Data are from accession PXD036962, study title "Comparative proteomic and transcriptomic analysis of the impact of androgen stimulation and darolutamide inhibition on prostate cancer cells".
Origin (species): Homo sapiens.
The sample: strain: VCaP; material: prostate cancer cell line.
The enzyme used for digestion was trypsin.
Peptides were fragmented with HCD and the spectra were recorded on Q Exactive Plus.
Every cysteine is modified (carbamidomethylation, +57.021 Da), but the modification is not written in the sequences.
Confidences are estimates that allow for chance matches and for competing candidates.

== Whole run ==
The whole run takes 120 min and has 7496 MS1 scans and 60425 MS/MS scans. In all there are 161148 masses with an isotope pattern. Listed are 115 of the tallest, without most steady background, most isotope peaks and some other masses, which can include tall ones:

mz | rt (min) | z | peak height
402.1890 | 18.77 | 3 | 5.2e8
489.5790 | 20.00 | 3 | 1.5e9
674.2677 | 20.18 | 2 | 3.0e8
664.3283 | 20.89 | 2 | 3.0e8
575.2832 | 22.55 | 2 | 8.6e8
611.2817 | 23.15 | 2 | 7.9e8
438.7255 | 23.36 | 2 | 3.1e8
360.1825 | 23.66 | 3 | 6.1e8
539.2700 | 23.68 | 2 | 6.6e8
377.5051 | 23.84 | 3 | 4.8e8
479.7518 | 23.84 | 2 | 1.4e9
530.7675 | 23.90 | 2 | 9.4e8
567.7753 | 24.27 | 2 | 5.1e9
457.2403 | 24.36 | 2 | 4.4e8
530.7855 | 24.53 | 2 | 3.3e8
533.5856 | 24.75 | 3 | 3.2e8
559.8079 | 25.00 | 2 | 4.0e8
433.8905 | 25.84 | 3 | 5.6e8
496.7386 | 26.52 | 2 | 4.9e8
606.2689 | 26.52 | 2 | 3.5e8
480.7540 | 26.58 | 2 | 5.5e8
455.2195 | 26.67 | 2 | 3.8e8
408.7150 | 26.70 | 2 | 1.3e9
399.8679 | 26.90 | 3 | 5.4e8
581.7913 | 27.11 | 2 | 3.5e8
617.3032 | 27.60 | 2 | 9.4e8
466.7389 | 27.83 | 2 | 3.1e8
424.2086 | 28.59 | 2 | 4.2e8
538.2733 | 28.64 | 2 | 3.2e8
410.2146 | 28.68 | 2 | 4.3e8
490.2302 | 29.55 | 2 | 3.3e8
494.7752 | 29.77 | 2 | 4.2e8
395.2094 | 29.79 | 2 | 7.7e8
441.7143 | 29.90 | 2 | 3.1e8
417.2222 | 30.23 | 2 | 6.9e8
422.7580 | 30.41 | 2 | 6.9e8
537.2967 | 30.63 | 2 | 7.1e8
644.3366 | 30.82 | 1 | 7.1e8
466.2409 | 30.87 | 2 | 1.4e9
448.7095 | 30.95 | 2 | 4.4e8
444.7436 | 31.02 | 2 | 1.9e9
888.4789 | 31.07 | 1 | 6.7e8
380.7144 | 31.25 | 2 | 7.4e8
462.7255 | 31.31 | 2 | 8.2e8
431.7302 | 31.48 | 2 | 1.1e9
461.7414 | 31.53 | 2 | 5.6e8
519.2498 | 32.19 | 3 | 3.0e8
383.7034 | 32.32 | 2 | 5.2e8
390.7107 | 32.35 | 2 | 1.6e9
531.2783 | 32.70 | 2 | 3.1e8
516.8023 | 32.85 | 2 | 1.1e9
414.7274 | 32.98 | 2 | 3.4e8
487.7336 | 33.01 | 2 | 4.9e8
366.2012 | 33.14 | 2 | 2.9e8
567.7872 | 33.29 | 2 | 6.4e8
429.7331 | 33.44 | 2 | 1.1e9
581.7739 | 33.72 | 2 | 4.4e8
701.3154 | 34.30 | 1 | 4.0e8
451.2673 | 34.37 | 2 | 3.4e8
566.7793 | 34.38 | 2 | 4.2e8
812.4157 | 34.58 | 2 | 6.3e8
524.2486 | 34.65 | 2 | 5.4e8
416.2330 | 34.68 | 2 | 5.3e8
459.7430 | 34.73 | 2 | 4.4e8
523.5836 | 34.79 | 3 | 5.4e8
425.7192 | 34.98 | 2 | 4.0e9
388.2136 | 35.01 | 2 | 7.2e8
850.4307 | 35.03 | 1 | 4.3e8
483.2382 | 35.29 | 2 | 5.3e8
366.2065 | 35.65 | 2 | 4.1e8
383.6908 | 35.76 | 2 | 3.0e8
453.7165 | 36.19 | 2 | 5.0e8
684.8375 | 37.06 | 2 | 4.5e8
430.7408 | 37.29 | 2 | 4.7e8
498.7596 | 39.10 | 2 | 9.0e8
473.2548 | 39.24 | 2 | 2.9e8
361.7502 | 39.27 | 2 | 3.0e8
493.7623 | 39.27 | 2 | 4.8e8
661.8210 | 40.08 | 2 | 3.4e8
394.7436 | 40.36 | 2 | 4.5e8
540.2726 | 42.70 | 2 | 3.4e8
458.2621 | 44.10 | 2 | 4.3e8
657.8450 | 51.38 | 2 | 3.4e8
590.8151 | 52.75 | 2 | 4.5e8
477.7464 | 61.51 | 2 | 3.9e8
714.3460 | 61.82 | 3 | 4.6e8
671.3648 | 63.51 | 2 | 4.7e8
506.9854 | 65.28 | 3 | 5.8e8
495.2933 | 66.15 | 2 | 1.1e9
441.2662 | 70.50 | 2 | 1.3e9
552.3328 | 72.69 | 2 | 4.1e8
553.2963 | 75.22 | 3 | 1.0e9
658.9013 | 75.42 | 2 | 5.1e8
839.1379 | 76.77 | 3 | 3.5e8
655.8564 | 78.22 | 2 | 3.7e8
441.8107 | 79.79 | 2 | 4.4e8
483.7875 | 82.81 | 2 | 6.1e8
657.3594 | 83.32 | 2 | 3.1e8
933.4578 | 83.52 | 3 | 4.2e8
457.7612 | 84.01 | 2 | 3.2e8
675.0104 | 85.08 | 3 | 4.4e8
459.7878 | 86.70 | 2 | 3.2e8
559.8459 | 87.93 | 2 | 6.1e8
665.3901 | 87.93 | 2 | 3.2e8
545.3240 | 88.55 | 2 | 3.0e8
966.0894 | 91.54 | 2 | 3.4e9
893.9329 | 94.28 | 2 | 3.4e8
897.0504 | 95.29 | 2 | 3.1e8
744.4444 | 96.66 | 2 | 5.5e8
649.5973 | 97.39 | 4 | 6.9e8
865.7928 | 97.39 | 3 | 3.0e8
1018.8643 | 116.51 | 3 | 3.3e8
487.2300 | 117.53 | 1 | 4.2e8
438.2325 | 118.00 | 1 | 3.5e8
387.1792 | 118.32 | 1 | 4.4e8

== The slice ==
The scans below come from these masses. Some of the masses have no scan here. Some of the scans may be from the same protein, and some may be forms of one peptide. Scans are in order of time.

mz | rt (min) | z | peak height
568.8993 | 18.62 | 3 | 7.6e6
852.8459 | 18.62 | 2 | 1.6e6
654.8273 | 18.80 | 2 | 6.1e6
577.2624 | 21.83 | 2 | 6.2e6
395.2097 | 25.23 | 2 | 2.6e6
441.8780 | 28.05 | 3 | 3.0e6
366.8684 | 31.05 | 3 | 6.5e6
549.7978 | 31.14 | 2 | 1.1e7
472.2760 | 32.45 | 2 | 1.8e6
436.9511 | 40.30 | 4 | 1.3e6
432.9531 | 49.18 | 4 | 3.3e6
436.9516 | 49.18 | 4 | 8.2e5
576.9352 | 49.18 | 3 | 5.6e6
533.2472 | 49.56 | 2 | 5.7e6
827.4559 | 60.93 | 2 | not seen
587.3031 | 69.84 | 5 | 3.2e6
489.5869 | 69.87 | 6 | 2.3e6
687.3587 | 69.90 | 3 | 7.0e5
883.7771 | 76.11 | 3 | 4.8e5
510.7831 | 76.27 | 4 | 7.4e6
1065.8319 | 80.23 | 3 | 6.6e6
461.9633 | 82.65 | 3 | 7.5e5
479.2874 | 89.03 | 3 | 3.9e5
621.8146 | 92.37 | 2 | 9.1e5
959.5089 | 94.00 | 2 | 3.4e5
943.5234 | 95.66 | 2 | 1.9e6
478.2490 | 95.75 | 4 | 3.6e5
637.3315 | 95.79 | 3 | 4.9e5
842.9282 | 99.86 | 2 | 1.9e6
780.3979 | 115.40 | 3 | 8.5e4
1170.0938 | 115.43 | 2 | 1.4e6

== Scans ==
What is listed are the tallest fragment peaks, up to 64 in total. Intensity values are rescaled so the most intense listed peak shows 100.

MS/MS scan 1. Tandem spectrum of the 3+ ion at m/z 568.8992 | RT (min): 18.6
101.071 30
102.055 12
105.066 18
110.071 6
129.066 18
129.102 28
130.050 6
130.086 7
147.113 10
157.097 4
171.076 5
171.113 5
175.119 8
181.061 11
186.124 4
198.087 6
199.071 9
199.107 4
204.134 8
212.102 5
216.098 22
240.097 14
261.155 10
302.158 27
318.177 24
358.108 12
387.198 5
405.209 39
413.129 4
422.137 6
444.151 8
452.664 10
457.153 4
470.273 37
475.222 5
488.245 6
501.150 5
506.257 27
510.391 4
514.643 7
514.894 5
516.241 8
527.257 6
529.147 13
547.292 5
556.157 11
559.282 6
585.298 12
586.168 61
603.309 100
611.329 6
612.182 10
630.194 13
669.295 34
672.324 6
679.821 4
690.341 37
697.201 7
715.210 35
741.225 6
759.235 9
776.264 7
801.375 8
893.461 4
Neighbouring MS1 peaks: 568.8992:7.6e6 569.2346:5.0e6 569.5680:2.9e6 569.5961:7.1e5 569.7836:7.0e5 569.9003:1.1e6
Peak annotations: y1 = 147.11 | y2 = 204.13 | y3 = 261.16 | y4 = 318.18 | y5 = 405.21 | y6 = 506.26 | y7 = 603.31 | y7²⁺ = 302.16 | y8 = 690.34 | b2 = 216.10 | b5 = 529.15 | b6 = 630.19 | b7 = 759.24 | y1-H2O = 129.10 | y1-NH3 = 130.09 | y2-H2O = 186.12 | y5-H2O = 387.20 | y6-H2O = 488.25 | y7-H2O = 585.30 | y8-H2O = 672.32 | y9-NH3 = 801.38 | b2-H2O = 198.09 | b2-NH3 = 199.07 | b6-H2O = 612.18 | b7-H2O = 741.23 | a5 = 501.15 | internal-PT-CO = 171.11 | internal-PT = 199.11 | immonium Q = 101.07 | immonium E = 102.06
Peptide candidates:
1. SQSSDTEQQSPTSGGGK + an aluminium ion in place of three protons (+23.958 Da) (site open) | very likely, 90%
Protein: Eukaryotic translation initiation factor 4B (EIF4B, P23588)

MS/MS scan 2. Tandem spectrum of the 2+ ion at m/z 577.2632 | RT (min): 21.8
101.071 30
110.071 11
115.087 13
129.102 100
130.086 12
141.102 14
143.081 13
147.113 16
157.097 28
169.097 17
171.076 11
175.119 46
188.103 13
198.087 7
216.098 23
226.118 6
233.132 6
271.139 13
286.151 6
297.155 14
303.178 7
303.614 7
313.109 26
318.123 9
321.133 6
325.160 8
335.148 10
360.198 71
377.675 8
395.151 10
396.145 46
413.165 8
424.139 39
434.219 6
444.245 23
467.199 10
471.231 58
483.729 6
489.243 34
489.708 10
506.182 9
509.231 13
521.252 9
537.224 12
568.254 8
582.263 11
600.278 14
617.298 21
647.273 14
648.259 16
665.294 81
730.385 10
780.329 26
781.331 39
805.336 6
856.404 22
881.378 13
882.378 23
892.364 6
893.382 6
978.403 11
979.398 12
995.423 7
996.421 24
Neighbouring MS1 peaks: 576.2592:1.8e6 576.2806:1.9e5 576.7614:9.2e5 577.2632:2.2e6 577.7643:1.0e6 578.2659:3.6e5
Peak annotations: y1 = 175.12 | y2 = 303.18 | y3 = 360.20 | y4 = 489.24 | y5 = 617.30 | y6 = 730.39 | b2 = 143.08 | b3 = 271.14 | b4 = 424.14 | b5 = 537.22 | b9 = 979.40 | y2-NH3 = 286.15 | y4-H2O = 471.23 | y5-NH3 = 600.28 | b6-H2O = 647.27 | b6-NH3 = 648.26 | a2 = 115.09 | a4 = 396.15 | a5 = 509.23 | p-H2O²⁺ = 568.25 | internal-QE[Cation:Al]L = 395.15 | immonium Q = 101.07
Peptide candidates:
1. AAQELQEGQR, carrying an aluminium ion in place of three protons (+23.958 Da) at an undetermined site | very likely, 90%
Protein: Cystathionine beta-synthase (CBS, P35520)

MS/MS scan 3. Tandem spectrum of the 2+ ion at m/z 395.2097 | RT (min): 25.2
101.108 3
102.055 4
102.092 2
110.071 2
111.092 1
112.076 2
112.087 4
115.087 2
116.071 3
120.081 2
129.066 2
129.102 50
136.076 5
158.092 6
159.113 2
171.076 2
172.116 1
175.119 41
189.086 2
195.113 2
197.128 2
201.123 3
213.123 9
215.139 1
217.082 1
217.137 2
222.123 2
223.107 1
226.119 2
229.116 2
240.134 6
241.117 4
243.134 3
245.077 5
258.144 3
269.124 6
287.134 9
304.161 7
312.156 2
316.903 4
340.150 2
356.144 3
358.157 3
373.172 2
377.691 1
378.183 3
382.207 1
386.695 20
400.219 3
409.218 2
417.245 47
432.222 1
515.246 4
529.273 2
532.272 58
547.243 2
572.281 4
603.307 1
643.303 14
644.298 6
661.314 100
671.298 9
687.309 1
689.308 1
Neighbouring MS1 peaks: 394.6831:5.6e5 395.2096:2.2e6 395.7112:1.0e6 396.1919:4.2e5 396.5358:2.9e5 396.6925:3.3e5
Peak annotations: y1 = 175.12 | y3 = 417.25 | y4 = 532.27 | y5 = 603.31 | b3 = 258.14 | b4 = 373.17 | y1-NH3 = 158.09 | y3-NH3 = 400.22 | y4-NH3 = 515.25 | b3-H2O = 240.13 | a2 = 159.11 | p-NH3²⁺ = 386.70 | internal-DEL-H2O = 340.15 | internal-DEL = 358.16 | immonium E = 102.06 | immonium R-NH3 = 112.09
Peptide candidates:
1. SVADELR | toss-up, 55%
2. STPSLER | long shot, 20%
3. SVADLER | long shot, 15%
Protein: Endoribonuclease ZC3H12A (ZC3H12A, Q5D1E8) (or a close relative), if the peptide is right

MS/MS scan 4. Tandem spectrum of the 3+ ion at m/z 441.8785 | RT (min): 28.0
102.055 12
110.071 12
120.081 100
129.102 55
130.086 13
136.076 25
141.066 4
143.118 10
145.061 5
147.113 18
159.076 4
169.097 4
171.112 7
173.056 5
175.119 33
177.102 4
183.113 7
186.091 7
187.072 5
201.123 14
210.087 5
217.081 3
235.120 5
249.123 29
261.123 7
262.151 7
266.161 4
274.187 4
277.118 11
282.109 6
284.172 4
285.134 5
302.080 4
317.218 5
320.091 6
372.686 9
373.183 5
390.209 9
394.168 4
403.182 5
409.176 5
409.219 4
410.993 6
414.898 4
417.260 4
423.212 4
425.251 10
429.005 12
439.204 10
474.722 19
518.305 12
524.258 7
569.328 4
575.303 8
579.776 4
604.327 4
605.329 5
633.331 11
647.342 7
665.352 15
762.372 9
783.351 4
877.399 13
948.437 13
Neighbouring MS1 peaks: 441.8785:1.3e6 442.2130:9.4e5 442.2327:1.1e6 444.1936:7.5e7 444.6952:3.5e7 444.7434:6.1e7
Peak annotations: y1 = 175.12 | y2 = 262.15 | y3 = 390.21 | y4 = 518.31 | y5 = 633.33 | y6 = 762.37 | y7 = 877.40 | y7²⁺ = 439.20 | y8 = 948.44 | y8²⁺ = 474.72 | y9²⁺ = 524.26 | b2 = 277.12 | y3-NH3 = 373.18 | y6-H2O²⁺ = 372.69 | y10-H2O²⁺ = 579.78 | a2 = 249.12 | internal-VA-CO = 143.12 | internal-AD-CO = 159.08 | internal-VA = 171.11 | internal-AD = 187.07 | immonium E = 102.06 | immonium F = 120.08
Peptide candidates:
1. FEVADEDKQSR | near certain, 99%
Protein: Transmembrane protein 134 (TMEM134, Q9H6X4)

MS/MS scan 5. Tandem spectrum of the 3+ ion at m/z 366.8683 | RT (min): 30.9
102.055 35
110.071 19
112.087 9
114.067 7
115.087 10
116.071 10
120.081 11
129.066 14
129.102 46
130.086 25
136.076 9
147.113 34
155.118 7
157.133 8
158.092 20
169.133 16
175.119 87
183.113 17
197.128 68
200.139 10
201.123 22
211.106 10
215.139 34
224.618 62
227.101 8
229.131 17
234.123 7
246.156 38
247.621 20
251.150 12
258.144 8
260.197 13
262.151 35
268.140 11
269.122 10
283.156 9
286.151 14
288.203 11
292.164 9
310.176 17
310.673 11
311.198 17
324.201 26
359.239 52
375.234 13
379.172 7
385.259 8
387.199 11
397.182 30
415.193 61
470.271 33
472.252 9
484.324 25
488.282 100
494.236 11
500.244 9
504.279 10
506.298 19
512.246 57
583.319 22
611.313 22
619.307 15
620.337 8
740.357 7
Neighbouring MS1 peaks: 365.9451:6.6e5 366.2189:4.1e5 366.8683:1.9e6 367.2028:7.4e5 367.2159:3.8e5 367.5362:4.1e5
Peak annotations: y1 = 175.12 | y2 = 246.16 | y3 = 359.24 | y4 = 488.28 | b2 = 286.15 | b3 = 415.19 | b4 = 512.25 | b5 = 611.31 | b6 = 740.36 | y1-NH3 = 158.09 | y2-NH3 = 229.13 | y4-H2O = 470.27 | b2-H2O = 268.14 | b2-NH3 = 269.12 | b3-H2O = 397.18 | b4-H2O = 494.24 | b4-H2O²⁺ = 247.62 | a1 = 102.06 | a3 = 387.20 | a5 = 583.32 | internal-PV-CO = 169.13 | internal-PV = 197.13 | internal-EP = 227.10 | immonium R-NH3 = 112.09
Peptide candidates:
1. EREPVELAR | near certain, 99%
Protein: NAD(+) hydrolase SARM1 (SARM1, Q6SZW1)

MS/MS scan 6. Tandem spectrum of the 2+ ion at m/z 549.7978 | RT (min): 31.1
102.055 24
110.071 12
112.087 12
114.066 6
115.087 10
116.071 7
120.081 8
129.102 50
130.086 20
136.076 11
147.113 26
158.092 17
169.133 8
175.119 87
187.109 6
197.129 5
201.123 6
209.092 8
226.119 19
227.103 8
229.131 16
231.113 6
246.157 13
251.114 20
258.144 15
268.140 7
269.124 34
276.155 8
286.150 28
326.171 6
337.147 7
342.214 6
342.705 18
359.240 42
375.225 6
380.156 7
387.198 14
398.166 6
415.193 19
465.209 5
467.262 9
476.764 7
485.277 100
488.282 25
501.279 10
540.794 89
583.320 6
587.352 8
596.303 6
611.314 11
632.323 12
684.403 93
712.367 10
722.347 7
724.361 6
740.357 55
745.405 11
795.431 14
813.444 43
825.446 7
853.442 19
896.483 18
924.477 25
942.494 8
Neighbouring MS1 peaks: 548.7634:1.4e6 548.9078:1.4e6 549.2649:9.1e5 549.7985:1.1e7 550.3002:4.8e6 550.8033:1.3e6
The same neutral mass as scan 5, in a different charge state and at about the same time. The peaks in common include scan 5's b2, b3, b5, b6, y1, y2, y3 and y4.
Peak annotations: y1 = 175.12 | y2 = 246.16 | y3 = 359.24 | y4 = 488.28 | y5 = 587.35 | y6 = 684.40 | y6²⁺ = 342.71 | y7 = 813.44 | y8²⁺ = 485.28 | b2 = 286.15 | b3 = 415.19 | b5 = 611.31 | b6 = 740.36 | b7 = 853.44 | b8 = 924.48 | y1-NH3 = 158.09 | y2-NH3 = 229.13 | y3-NH3 = 342.21 | y7-H2O = 795.43 | y8-NH3²⁺ = 476.76 | b2-H2O = 268.14 | b2-NH3 = 269.12 | b3-NH3 = 398.17 | b6-H2O = 722.35 | a1 = 102.06 | a3 = 387.20 | a5 = 583.32 | a6 = 712.37 | a7 = 825.45 | a8 = 896.48 | p-H2O²⁺ = 540.79 | internal-PV-CO = 169.13 | internal-PV = 197.13 | internal-EP-H2O = 209.09 | internal-EP = 227.10 | internal-EPV = 326.17 | immonium R-NH3 = 112.09
Peptide candidates:
1. EREPVELAR | near certain, 99%
Protein: NAD(+) hydrolase SARM1 (SARM1, Q6SZW1)

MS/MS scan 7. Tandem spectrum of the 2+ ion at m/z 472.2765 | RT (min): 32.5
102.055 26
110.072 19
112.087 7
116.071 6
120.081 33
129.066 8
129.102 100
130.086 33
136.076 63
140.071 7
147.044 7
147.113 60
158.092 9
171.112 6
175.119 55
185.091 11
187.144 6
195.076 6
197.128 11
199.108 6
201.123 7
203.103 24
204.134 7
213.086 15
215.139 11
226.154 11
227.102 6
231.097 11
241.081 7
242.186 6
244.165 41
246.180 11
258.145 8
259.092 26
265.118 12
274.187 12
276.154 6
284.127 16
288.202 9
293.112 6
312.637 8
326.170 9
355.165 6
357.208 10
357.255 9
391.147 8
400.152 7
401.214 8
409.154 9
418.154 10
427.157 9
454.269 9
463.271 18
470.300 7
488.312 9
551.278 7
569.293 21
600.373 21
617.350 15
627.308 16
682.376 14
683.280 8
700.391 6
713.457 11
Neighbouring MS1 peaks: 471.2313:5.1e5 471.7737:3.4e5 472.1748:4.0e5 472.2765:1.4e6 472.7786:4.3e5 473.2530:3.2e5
Peak annotations: y1 = 147.11 | y2 = 244.17 | y3 = 357.26 | y5 = 600.37 | y6 = 713.46 | b2 = 231.10 | b6 = 700.39 | y1-H2O = 129.10 | y1-NH3 = 130.09 | y2-H2O = 226.15 | b2-H2O = 213.09 | b3-H2O = 326.17 | b4-H2O = 454.27 | b5-H2O = 569.29 | b6-H2O = 682.38 | a1 = 102.06 | a2 = 203.10 | p-H2O²⁺ = 463.27 | internal-IKDL = 470.30
Peptide candidates:
1. ETIKDLPK | near certain, 99%
Protein: TBC1 domain family member 9B (TBC1D9B, Q66K14)

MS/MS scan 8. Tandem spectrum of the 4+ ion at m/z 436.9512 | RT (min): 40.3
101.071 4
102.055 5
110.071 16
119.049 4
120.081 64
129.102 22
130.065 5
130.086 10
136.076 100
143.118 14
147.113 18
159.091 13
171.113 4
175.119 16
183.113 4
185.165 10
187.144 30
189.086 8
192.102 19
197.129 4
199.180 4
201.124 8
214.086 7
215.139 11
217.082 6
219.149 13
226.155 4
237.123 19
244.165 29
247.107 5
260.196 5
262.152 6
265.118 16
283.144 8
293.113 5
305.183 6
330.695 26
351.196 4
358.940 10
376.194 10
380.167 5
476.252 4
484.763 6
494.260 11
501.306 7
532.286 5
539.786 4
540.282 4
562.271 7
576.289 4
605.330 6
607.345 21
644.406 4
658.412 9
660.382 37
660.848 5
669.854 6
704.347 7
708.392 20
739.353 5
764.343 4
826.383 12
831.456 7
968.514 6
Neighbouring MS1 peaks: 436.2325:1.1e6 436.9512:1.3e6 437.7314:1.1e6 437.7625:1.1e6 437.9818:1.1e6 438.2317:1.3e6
Peak annotations: y1 = 175.12 | y2 = 262.15 | y3 = 376.19 | y4 = 562.27 | immonium H = 110.07 | immonium F = 120.08 | immonium W = 159.09
Peptide candidates:
1. FMNLANHHAM[Oxidation]WNSR | likely, 70%
2. FM[Oxidation]NLANHHAMWNSR | long shot, 20%
These differ only in where the modification sits.
Protein: Proteasome adapter and scaffold protein ECM29 (ECPAS, Q5VYK3)
Probable second peptide in the scan: VFYELQHSDKPVGTK (4+, m/z 437.73): y1 = 147.11 | y3 = 305.18 | y5 = 501.31 | y8 = 831.46 | y9 = 968.51

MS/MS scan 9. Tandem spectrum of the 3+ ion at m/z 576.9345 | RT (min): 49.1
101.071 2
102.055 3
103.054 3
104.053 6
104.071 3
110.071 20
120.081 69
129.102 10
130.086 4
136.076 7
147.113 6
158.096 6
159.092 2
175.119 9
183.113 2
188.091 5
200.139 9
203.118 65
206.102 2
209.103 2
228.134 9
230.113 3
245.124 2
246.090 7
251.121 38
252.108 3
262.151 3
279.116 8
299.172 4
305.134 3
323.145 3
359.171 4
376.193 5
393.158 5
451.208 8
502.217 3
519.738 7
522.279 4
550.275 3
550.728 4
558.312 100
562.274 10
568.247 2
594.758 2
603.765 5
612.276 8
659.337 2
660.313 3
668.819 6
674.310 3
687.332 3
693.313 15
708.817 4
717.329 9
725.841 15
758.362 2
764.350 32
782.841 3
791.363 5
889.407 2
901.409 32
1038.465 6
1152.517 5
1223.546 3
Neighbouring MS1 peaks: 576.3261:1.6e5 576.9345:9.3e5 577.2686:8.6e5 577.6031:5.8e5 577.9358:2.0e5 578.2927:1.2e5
Peak annotations: y1 = 175.12 | y2 = 262.15 | y3 = 376.19 | y4 = 562.27 | y5 = 693.31 | y6 = 764.35 | y7 = 901.41 | y7²⁺ = 451.21 | y8 = 1038.47 | y8²⁺ = 519.74 | y9 = 1152.52 | y10 = 1223.55 | y10²⁺ = 612.28 | y11²⁺ = 668.82 | y12²⁺ = 725.84 | y13²⁺ = 791.36 | b2 = 279.12 | b3 = 393.16 | y2-NH3 = 245.12 | y3-NH3 = 359.17 | y9-NH3²⁺ = 568.25 | y10-NH3²⁺ = 603.77 | y12-NH3²⁺ = 717.33 | y13-NH3²⁺ = 782.84 | a2 = 251.12 | internal-NL-CO = 200.14 | internal-HA = 209.10 | internal-NL = 228.13 | internal-MN = 246.09 | internal-NH = 252.11 | internal-NLA = 299.17 | internal-ANH = 323.15 | immonium M = 104.05 | immonium H = 110.07 | immonium F = 120.08 | immonium W = 159.09
Peptide candidates:
1. FMNLANHHAMWNSR | near certain, 99%
Protein: Proteasome adapter and scaffold protein ECM29 (ECPAS, Q5VYK3)

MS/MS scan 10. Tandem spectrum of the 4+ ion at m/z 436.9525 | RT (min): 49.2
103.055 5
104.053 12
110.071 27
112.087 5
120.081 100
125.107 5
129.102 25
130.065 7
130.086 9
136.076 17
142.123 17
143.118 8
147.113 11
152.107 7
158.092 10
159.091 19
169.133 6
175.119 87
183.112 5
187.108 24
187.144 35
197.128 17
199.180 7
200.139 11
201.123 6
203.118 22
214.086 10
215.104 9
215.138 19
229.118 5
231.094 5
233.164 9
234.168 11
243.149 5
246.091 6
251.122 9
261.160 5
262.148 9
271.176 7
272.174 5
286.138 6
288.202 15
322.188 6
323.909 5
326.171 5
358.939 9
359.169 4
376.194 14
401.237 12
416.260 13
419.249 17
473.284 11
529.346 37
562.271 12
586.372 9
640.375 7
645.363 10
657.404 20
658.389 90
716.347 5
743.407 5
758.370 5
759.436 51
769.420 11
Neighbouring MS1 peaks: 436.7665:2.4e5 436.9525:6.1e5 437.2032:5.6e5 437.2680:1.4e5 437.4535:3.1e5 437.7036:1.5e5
Relative to scan 9, the neutral mass is about 16.00 Da heavier. Shared peaks include scan 9's y1, y2, y3 and y4.
Peak annotations: y1 = 175.12 | y2 = 262.15 | y3 = 376.19 | y4 = 562.27 | y1-NH3 = 158.09 | y3-NH3 = 359.17 | y6-CH4SO = 716.35 | a2 = 251.12 | immonium M = 104.05 | immonium H = 110.07 | immonium R-NH3 = 112.09 | immonium F = 120.08 | immonium W = 159.09
Peptide candidates:
1. FMNLANHHAM[Oxidation]WNSR | likely, 70%
2. FM[Oxidation]NLANHHAMWNSR | long shot, 20%
These differ only in where the modification sits.
Protein: Proteasome adapter and scaffold protein ECM29 (ECPAS, Q5VYK3)

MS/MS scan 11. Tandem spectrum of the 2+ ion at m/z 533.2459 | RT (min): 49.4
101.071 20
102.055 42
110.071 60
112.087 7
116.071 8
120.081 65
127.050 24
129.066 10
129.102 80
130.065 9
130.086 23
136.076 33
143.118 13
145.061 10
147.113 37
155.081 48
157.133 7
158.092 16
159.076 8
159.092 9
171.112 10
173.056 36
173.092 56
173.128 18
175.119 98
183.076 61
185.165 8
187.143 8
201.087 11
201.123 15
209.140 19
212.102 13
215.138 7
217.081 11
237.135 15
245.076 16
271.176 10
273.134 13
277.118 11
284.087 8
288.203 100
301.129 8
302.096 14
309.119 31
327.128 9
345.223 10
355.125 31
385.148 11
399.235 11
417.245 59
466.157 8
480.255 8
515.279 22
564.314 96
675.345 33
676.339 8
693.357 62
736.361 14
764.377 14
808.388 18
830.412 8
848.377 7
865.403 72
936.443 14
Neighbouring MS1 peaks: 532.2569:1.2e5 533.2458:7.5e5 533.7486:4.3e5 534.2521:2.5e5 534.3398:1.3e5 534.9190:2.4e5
Peak annotations: y1 = 175.12 | y2 = 288.20 | y3 = 417.25 | y4 = 564.31 | y5 = 693.36 | y6 = 808.39 | y7 = 865.40 | y8 = 936.44 | b2 = 201.09 | y1-NH3 = 158.09 | y2-NH3 = 271.18 | y3-H2O = 399.24 | y5-H2O = 675.35 | y7-NH3 = 848.38 | b2-H2O = 183.08 | b4-H2O = 355.13 | a1 = 102.06 | a2 = 173.09 | internal-AG-CO = 101.07 | internal-AG = 129.07 | internal-GD-CO = 145.06 | internal-GD = 173.06 | internal-DE-CO = 217.08 | internal-DE = 245.08 | internal-EF = 277.12 | internal-GDE-H2O = 284.09 | internal-GDE = 302.10 | immonium R-NH3 = 112.09 | immonium F = 120.08
Peptide candidates:
1. EAGDEFELR | near certain, 99%
Protein: Bcl-2-like protein 1 (BCL2L1, Q07817)

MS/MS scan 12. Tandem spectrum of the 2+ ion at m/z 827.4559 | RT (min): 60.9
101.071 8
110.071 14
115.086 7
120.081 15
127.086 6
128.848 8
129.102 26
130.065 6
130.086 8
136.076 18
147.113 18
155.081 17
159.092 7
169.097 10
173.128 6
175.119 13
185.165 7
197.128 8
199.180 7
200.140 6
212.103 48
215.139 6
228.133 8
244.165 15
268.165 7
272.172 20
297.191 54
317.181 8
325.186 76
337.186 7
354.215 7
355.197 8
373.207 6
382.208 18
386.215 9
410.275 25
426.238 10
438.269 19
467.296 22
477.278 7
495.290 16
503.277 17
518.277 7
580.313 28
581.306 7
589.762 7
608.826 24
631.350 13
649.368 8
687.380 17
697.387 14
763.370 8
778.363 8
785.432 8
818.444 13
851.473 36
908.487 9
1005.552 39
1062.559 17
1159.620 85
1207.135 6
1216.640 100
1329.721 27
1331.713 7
Peak annotations: y1 = 175.12 | y2 = 272.17 | y3 = 386.22 | y8 = 851.47 | y9 = 908.49 | y10 = 1005.55 | y10²⁺ = 503.28 | y11 = 1062.56 | y12 = 1159.62 | y12²⁺ = 580.31 | y13 = 1216.64 | y13²⁺ = 608.83 | y14 = 1329.72 | b2 = 155.08 | b3 = 212.10 | b4 = 325.19 | b5 = 438.27 | b6 = 495.29 | b8 = 649.37 | b6-H2O = 477.28 | b8-H2O = 631.35 | b10-H2O = 785.43 | a2 = 127.09 | a4 = 297.19 | a5 = 410.28 | a6 = 467.30 | p-H2O²⁺ = 818.44 | internal-TL-H2O = 197.13 | internal-LN-CO = 200.14 | internal-TL = 215.14 | internal-LN = 228.13 | internal-LGP = 268.17
Peptide candidates:
1. PGGLLGPGPGPGPTLNPR | near certain, 99%
Protein: Decreased expression in renal and prostate cancer protein (DERPC, P0CG12)

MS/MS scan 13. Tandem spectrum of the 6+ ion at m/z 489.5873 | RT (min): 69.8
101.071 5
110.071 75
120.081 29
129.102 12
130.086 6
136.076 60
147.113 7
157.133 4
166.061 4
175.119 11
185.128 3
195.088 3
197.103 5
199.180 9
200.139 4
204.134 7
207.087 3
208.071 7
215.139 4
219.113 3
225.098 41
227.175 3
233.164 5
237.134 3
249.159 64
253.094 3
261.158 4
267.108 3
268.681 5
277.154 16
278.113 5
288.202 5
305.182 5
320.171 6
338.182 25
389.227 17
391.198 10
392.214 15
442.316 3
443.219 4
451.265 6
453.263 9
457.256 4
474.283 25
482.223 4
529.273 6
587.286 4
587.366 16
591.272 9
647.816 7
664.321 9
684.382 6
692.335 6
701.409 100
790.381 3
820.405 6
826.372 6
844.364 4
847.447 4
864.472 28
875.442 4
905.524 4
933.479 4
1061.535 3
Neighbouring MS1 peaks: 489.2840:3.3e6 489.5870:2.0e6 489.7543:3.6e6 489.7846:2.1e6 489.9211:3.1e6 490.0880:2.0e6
Peak annotations: y1 = 147.11 | y2 = 204.13 | y3 = 305.18 | y4 = 392.21 | y5 = 529.27 | y6 = 692.34 | y8 = 933.48 | y9 = 1061.54 | y11²⁺ = 664.32 | y11³⁺ = 443.22 | y20³⁺ = 790.38 | b3 = 338.18 | b4 = 451.27 | b11²⁺ = 647.82 | y1-H2O = 129.10 | y1-NH3 = 130.09 | y10-NH3²⁺ = 587.29 | b3-H2O = 320.17 | immonium Q = 101.07 | immonium H = 110.07 | immonium F = 120.08 | immonium Y = 136.08
Peptide candidates:
1. LSHILEMDHFALVVHEQIQYHSTGK | near certain, 99%
Protein: Cystathionine beta-synthase (CBS, P35520)

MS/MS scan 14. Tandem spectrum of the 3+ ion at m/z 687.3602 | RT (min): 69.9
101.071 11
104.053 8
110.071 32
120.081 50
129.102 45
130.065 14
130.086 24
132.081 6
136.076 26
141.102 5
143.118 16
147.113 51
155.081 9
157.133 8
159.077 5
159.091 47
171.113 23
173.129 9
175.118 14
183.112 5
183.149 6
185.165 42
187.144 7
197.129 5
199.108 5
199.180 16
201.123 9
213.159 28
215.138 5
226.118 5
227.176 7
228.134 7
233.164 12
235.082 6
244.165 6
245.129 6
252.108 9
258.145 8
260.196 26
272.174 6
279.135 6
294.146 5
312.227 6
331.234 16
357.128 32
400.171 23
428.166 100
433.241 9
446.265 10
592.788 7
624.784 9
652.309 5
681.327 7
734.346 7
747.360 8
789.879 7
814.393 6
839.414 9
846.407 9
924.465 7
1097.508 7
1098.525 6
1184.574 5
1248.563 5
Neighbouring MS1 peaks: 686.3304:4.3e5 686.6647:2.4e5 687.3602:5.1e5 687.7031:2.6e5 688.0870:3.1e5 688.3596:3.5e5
Peak annotations: y1 = 147.11 | y4 = 433.24 | y6 = 734.35 | y14²⁺ = 789.88 | y15²⁺ = 839.41 | y17²⁺ = 924.47 | b2 = 213.16 | b3 = 312.23 | y1-H2O = 129.10 | y1-NH3 = 130.09 | y2-NH3 = 258.15 | a2 = 185.17 | internal-AVG = 228.13 | immonium Q = 101.07 | immonium H = 110.07 | immonium Y = 136.08 | immonium W = 159.09
Peptide candidates:
1. LVVAVGSSLHSYIWDSAQK | very likely, 90%
Protein: WD repeat and coiled-coil-containing protein (WDCP, Q9H6R7)

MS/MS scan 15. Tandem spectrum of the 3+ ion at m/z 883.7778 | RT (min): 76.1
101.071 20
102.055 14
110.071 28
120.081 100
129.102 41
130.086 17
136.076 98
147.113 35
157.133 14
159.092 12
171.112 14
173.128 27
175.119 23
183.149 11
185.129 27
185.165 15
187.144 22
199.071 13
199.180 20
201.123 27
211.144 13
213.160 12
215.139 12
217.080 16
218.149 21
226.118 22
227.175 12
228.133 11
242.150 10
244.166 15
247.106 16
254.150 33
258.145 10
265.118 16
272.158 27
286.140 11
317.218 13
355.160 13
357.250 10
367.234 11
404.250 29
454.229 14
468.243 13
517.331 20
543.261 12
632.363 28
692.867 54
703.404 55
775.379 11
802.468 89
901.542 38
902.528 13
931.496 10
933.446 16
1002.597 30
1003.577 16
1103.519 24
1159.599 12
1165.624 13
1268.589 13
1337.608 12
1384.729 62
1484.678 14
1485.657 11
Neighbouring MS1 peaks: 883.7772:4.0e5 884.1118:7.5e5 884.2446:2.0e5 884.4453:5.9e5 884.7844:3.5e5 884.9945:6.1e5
Peak annotations: y1 = 147.11 | y2 = 218.15 | y3 = 317.22 | y4 = 404.25 | y5 = 517.33 | y6 = 632.36 | y7 = 703.40 | y8 = 802.47 | y9 = 901.54 | y10 = 1002.60 | y11 = 1165.62 | b2 = 215.14 | b6 = 775.38 | b8 = 933.45 | b11 = 1268.59 | b13 = 1484.68 | y1-H2O = 129.10 | y1-NH3 = 130.09 | y2-NH3 = 201.12 | b10-H2O = 1103.52 | b12-H2O = 1337.61 | a2 = 187.14 | internal-VA = 171.11 | internal-SE-H2O = 199.07 | internal-IL-CO = 199.18 | internal-SE = 217.08 | internal-IL = 227.18 | internal-YT-H2O = 247.11 | internal-SVA = 258.15 | internal-YT = 265.12 | internal-VAD = 286.14 | immonium E = 102.06 | immonium H = 110.07 | immonium F = 120.08 | immonium Y = 136.08
Peptide candidates:
1. TILHYM[Oxidation]GTSTFSEYTVVADISVAK | near certain, 99%
Protein: Alcohol dehydrogenase class-3 (ADH5, P11766)

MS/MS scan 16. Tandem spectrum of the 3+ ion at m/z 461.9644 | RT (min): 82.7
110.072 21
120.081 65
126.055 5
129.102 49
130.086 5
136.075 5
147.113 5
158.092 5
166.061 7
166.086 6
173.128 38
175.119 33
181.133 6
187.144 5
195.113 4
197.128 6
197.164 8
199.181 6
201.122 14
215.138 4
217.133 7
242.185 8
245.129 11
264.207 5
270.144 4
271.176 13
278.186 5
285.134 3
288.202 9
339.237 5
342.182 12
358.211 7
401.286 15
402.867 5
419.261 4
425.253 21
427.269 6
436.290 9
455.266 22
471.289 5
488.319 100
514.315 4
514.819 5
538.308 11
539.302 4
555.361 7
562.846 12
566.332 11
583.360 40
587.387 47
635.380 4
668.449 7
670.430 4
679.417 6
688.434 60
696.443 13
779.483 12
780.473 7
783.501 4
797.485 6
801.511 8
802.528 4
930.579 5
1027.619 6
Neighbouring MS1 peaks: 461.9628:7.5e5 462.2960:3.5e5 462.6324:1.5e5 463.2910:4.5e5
Peak annotations: y1 = 175.12 | y2 = 288.20 | y3 = 401.29 | y4 = 488.32 | y5 = 587.39 | y6 = 688.43 | y7 = 801.51 | b2 = 242.19 | b3 = 339.24 | b4 = 436.29 | b5 = 583.36 | b6 = 696.44 | b7 = 797.49 | y1-NH3 = 158.09 | y2-NH3 = 271.18 | y4-NH3 = 471.29 | y6-H2O = 670.43 | y7-H2O = 783.50 | y8-H2O = 930.58 | y9-H2O = 1027.62 | y9-H2O²⁺ = 514.32 | y10-H2O²⁺ = 562.85 | b4-NH3 = 419.26 | b5-NH3 = 566.33 | b6-NH3 = 679.42 | b7-H2O = 779.48 | a5 = 555.36 | a6 = 668.45 | internal-TV-CO = 173.13 | internal-LT-CO = 187.14 | internal-PP = 195.11 | internal-LT-H2O = 197.13 | internal-TV = 201.12 | internal-LT = 215.14 | internal-PF-CO = 217.13 | internal-PF = 245.13 | internal-PPF = 342.18 | internal-PFL = 358.21 | internal-LPPF = 455.27 | immonium F = 120.08 | y9-H2O²⁺+i = 514.82
Peptide candidates:
1. KLPPFLTVSLLR | near certain, 99%
Protein: Ubiquitin carboxyl-terminal hydrolase 40 (USP40, Q9NVE5)

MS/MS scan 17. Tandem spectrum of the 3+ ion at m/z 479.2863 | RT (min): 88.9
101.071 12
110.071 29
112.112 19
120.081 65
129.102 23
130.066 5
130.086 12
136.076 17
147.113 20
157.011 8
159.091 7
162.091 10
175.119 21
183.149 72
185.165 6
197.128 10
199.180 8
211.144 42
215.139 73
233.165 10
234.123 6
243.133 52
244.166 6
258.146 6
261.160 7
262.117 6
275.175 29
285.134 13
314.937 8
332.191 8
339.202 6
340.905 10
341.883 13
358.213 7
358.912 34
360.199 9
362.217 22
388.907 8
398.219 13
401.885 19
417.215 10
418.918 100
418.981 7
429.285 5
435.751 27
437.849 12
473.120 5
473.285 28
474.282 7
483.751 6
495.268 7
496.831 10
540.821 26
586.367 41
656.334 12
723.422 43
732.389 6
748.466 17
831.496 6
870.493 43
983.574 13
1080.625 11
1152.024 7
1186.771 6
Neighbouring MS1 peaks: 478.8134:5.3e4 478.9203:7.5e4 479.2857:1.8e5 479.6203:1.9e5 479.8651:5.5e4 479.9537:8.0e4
Peak annotations: y1 = 175.12 | y3 = 360.20 | y4 = 473.29 | y5 = 586.37 | y6 = 723.42 | y6²⁺ = 362.22 | y7 = 870.49 | y7²⁺ = 435.75 | y8 = 983.57 | y9 = 1080.63 | y9²⁺ = 540.82 | b2 = 243.13 | a2 = 215.14 | internal-IP-CO = 183.15 | internal-IP = 211.14 | internal-IF-CO = 233.17 | internal-IF = 261.16 | internal-FH = 285.13 | internal-PIF = 358.21 | internal-IFH = 398.22 | internal-PIFH = 495.27 | immonium H = 110.07 | immonium F = 120.08
Peptide candidates:
1. IEIPIFHILNAR | near certain, 99%
Protein: Ankyrin repeat domain-containing protein 13B (ANKRD13B, Q86YJ7)

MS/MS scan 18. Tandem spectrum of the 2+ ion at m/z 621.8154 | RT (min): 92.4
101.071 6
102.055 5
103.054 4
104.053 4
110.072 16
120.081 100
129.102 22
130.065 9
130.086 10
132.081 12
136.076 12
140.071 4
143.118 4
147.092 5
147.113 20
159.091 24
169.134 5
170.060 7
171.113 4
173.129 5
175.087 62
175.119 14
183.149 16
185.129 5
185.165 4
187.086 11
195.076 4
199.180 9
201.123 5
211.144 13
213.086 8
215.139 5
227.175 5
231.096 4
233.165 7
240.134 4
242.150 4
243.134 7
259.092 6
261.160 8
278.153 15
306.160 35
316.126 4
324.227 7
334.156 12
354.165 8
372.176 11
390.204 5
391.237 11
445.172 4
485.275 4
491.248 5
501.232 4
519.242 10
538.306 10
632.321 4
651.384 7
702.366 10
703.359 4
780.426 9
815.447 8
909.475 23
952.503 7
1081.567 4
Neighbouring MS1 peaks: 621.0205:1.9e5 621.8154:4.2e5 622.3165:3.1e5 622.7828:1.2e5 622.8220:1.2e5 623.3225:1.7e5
Peak annotations: y1 = 147.11 | y2 = 278.15 | y3 = 391.24 | y4 = 538.31 | y5 = 651.38 | y6 = 780.43 | y7 = 909.48 | b2 = 334.16 | y1-H2O = 129.10 | y1-NH3 = 130.09 | a2 = 306.16 | internal-EEL-H2O = 354.17 | internal-EEL = 372.18 | internal-ELF = 390.20 | internal-WEE = 445.17 | internal-EELF = 519.24 | immonium E = 102.06 | immonium M = 104.05 | immonium F = 120.08 | immonium W = 159.09
Peptide candidates:
1. FWEELFLMK | near certain, 99%
Protein: Armadillo-like helical domain-containing protein 3 (ARMH3, Q5T2E6)

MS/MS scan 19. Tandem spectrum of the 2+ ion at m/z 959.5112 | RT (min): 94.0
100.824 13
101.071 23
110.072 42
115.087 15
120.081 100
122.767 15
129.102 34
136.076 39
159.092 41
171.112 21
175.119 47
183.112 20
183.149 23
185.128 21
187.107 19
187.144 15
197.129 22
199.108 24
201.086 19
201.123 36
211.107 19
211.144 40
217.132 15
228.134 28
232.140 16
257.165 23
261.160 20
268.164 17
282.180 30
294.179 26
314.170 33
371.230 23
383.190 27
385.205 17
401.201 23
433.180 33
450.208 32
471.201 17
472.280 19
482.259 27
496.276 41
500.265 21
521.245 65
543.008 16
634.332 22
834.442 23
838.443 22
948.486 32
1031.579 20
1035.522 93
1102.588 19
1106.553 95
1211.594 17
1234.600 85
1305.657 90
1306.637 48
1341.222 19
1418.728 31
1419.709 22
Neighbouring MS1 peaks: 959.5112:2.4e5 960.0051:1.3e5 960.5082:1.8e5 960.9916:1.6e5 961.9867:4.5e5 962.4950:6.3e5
Peak annotations: y1 = 175.12 | y2 = 232.14 | y3 = 450.21 | y4 = 521.25 | y5 = 634.33 | y7 = 834.44 | y8 = 948.49 | y9 = 1035.52 | y10 = 1106.55 | y11 = 1234.60 | y12 = 1305.66 | y13 = 1418.73 | b2 = 187.11 | b4 = 371.23 | b5 = 500.27 | y3-NH3 = 433.18 | b3-H2O = 282.18 | b5-H2O = 482.26 | internal-SI-H2O = 183.11 | internal-IA = 185.13 | internal-AE = 201.09 | internal-SI = 201.12 | internal-IAE = 314.17 | internal-AELA = 385.21 | internal-SIAE = 401.20 | immonium Q = 101.07 | immonium W = 159.09
Peptide candidates:
1. VSIAELAQASNSLIAW[Dioxidation]GR | very likely, 90%
Protein: DDRGK domain-containing protein 1 (DDRGK1, Q96HY6)

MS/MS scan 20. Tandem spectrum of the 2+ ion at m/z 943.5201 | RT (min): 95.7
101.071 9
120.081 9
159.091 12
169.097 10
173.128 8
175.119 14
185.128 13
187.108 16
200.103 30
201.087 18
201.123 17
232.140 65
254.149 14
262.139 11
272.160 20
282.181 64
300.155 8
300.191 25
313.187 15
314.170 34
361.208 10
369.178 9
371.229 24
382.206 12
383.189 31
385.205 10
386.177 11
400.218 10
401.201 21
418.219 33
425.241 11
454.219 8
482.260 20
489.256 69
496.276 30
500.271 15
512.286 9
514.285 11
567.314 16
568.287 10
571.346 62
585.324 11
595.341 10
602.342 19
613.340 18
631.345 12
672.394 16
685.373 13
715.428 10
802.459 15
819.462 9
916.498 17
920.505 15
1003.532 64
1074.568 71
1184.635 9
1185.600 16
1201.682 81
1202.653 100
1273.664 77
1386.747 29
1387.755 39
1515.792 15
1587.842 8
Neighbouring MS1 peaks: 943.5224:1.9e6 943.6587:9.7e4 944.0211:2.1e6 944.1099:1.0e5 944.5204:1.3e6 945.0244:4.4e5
Compared with scan 19, the neutral mass is about 31.98 Da lighter. Recurring here: that scan's b2, b4, b5, y1 and y2. Shifted by that mass: that scan's y3 to 418.22, y4 to 489.26, y5 to 602.34, y7 to 802.46, y8 to 916.50.
Peak annotations: y1 = 175.12 | y2 = 232.14 | y3 = 418.22 | y4 = 489.26 | y5 = 602.34 | y6 = 715.43 | y7 = 802.46 | y8 = 916.50 | y9 = 1003.53 | y10 = 1074.57 | y12 = 1273.66 | y13 = 1386.75 | y14 = 1515.79 | b2 = 187.11 | b3 = 300.19 | b4 = 371.23 | b5 = 500.27 | y11-NH3 = 1185.60 | b2-H2O = 169.10 | b3-H2O = 282.18 | b5-H2O = 482.26 | b6-H2O = 595.34 | internal-SI-CO = 173.13 | internal-IA = 185.13 | internal-AQ = 200.10 | internal-AE = 201.09 | internal-SI = 201.12 | internal-SIA-H2O = 254.15 | internal-SIA = 272.16 | internal-LAQ = 313.19 | internal-IAE = 314.17 | internal-AELA = 385.21 | internal-SIAE = 401.20 | immonium Q = 101.07 | immonium W = 159.09 | y13+i = 1387.76
Peptide candidates:
1. VSIAELAQASNSLIAWGR | very likely, 90%
Protein: DDRGK domain-containing protein 1 (DDRGK1, Q96HY6)

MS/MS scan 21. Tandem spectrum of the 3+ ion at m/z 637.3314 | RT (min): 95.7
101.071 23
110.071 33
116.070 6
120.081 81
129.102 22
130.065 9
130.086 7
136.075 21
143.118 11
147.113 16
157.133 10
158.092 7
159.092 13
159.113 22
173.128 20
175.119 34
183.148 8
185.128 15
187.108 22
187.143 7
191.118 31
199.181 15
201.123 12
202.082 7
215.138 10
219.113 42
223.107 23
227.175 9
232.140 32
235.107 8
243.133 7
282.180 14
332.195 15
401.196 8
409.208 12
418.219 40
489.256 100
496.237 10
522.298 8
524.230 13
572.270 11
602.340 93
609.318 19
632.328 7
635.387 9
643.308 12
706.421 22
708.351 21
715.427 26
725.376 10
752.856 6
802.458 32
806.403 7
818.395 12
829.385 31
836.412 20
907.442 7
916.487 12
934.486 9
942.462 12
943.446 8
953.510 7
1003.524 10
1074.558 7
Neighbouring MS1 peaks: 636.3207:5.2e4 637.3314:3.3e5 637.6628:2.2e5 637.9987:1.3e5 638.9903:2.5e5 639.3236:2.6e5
Compared with scan 20, this peptide measures about 23.95 Da heavier. The peaks in common include scan 20's y3, y4, y5, y6, y7, y8, y9 and y10. Moved by the same mass: that scan's b5 to 524.23.
Peak annotations: y1 = 175.12 | y2 = 232.14 | y3 = 418.22 | y4 = 489.26 | y5 = 602.34 | y6 = 715.43 | y7 = 802.46 | y8 = 916.49 | y9 = 1003.52 | y10 = 1074.56 | b2 = 187.11 | b5 = 524.23 | b7 = 708.35 | b8 = 836.41 | b9 = 907.44 | y1-NH3 = 158.09 | y3-NH3 = 401.20 | b3-H2O = 282.18 | b8-H2O = 818.40 | a2 = 159.11 | a5 = 496.24 | internal-IA-CO = 157.13 | internal-SI-CO = 173.13 | internal-IA = 185.13 | internal-LI-CO = 199.18 | internal-SI = 201.12 | internal-SN = 202.08 | internal-LI = 227.18 | immonium Q = 101.07 | immonium W = 159.09
Peptide candidates:
1. VSIAELAQASNSLIAWGR and an aluminium ion in place of three protons (+23.958 Da), position not fixed by the fragments | very likely, 90%
Protein: DDRGK domain-containing protein 1 (DDRGK1, Q96HY6)

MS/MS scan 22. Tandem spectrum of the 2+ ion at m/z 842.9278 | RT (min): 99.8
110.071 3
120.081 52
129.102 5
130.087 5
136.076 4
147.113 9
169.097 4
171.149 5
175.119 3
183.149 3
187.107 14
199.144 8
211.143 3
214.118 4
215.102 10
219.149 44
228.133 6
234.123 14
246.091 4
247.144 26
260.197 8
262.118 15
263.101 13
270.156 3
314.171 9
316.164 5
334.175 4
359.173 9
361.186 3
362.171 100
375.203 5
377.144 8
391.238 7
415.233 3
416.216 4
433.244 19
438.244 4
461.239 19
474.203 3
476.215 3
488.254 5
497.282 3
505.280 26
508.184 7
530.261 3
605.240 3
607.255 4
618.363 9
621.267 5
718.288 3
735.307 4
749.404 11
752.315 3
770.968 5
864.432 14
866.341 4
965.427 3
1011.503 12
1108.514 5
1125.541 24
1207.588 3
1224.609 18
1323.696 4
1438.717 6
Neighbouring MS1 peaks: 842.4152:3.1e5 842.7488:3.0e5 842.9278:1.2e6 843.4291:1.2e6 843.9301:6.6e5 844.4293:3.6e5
Peak annotations: y1 = 147.11 | y2 = 260.20 | y3 = 391.24 | y4 = 505.28 | y5 = 618.36 | y6 = 749.40 | y7 = 864.43 | y8 = 1011.50 | y9 = 1125.54 | y10 = 1224.61 | y12 = 1438.72 | b2 = 247.14 | b3 = 362.17 | b4 = 461.24 | y1-H2O = 129.10 | y1-NH3 = 130.09 | y4-NH3 = 488.25 | y9-NH3 = 1108.51 | y10-NH3 = 1207.59 | a2 = 219.15 | a3 = 334.18 | a4 = 433.24 | internal-VV-CO = 171.15 | internal-DV-CO = 187.11 | internal-VV = 199.14 | internal-VN = 214.12 | internal-DV = 215.10 | internal-IN = 228.13 | internal-NF-CO = 234.12 | internal-NM = 246.09 | internal-NF = 262.12 | internal-FD = 263.10 | internal-DVV = 314.17 | internal-MIN = 359.17 | internal-VNF = 361.19 | internal-NFD = 377.14 | internal-DMIN = 474.20 | internal-VNFD = 476.22 | internal-NFDM = 508.18 | immonium F = 120.08
Peptide candidates:
1. VFDVVNFDMINMLK | near certain, 99%
Protein: Peptidylprolyl isomerase domain and WD repeat-containing protein 1 (PPWD1, Q96BP3)

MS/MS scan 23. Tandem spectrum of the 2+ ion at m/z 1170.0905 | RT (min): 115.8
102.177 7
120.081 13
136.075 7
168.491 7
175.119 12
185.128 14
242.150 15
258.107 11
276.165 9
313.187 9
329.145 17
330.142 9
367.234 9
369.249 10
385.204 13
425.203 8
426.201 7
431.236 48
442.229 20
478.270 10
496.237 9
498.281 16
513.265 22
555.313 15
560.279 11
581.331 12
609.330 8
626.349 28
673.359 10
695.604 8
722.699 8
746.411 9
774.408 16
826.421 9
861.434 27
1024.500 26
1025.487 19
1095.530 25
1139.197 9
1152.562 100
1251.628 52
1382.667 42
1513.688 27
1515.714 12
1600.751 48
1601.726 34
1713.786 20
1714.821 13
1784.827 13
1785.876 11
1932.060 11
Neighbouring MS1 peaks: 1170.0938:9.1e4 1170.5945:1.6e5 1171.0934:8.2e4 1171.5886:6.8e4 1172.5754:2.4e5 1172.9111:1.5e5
Peak annotations: y1 = 175.12 | y4 = 431.24 | y5 = 560.28 | y6 = 673.36 | y7 = 774.41 | y8 = 861.43 | y9 = 1024.50 | y10 = 1095.53 | y11 = 1152.56 | y12 = 1251.63 | y13 = 1382.67 | y15 = 1600.75 | b2 = 185.13 | b5 = 555.31 | b6 = 626.35 | b6-NH3 = 609.33 | internal-IQ = 242.15 | internal-QE = 258.11 | internal-AIQ = 313.19 | internal-QEA = 329.15 | internal-AIQE = 442.23 | immonium Y = 136.08
Peptide candidates:
1. LAIQEALSMMVGAYSTLEGAQR | near certain, 99%
Protein: Proteasome adapter and scaffold protein ECM29 (ECPAS, Q5VYK3)

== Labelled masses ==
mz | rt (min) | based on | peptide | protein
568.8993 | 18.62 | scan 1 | SQSSDTEQQSPTSGGGK with an aluminium ion in place of three protons (+23.958 Da); the site is not settled | EIF4B
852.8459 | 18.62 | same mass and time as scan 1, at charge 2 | SQSSDTEQQSPTSGGGK plus an aluminium ion in place of three protons (+23.958 Da), site not determined | EIF4B
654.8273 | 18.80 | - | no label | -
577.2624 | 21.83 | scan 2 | AAQELQEGQR and an aluminium ion in place of three protons (+23.958 Da), position not fixed by the fragments | CBS
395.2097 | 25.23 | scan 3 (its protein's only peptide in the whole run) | SVADELR (uncertain) | ZC3H12A (or a close relative), if the peptide is right (rests on one peptide)
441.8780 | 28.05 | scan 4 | FEVADEDKQSR | TMEM134
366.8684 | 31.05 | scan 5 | EREPVELAR | SARM1
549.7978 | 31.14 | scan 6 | EREPVELAR | SARM1
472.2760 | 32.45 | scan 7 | ETIKDLPK | TBC1D9B
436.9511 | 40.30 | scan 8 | FMNLANHHAM[Oxidation]WNSR (site uncertain) | ECPAS
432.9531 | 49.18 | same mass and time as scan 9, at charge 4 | FMNLANHHAMWNSR | ECPAS
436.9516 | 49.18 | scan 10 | FMNLANHHAM[Oxidation]WNSR (site uncertain) | ECPAS
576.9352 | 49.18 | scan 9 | FMNLANHHAMWNSR | ECPAS
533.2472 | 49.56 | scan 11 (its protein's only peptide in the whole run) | EAGDEFELR | BCL2L1 (rests on one peptide)
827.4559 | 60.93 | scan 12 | PGGLLGPGPGPGPTLNPR | DERPC
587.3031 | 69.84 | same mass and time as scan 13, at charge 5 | LSHILEMDHFALVVHEQIQYHSTGK | CBS
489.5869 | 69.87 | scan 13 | LSHILEMDHFALVVHEQIQYHSTGK | CBS
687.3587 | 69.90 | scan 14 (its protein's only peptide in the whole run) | LVVAVGSSLHSYIWDSAQK | WDCP (rests on one peptide)
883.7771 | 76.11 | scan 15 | TILHYM[Oxidation]GTSTFSEYTVVADISVAK | ADH5
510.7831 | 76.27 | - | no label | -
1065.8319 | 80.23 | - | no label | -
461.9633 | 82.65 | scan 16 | KLPPFLTVSLLR | USP40
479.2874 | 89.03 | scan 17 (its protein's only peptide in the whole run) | IEIPIFHILNAR | ANKRD13B (rests on one peptide)
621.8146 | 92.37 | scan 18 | FWEELFLMK | ARMH3
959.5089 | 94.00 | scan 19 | VSIAELAQASNSLIAW[Dioxidation]GR | DDRGK1
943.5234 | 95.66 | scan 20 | VSIAELAQASNSLIAWGR | DDRGK1
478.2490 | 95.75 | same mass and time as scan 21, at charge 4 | VSIAELAQASNSLIAWGR, carrying an aluminium ion in place of three protons (+23.958 Da) at an undetermined site | DDRGK1
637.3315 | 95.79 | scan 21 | VSIAELAQASNSLIAWGR plus an aluminium ion in place of three protons (+23.958 Da), site not determined | DDRGK1
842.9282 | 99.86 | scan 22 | VFDVVNFDMINMLK | PPWD1
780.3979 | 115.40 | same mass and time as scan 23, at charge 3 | LAIQEALSMMVGAYSTLEGAQR | ECPAS
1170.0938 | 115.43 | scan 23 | LAIQEALSMMVGAYSTLEGAQR | ECPAS

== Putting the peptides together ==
- Scans 2 and 13: 2 peptides of Cystathionine beta-synthase (CBS, P35520). These scans cover residues 360-369 and 499-523 of its 551 residues.
- Scans 8, 9, 10 and 23: 2 peptides of Proteasome adapter and scaffold protein ECM29 (ECPAS, Q5VYK3). These scans cover residues 457-478 and 1085-1098 of its 1845 residues.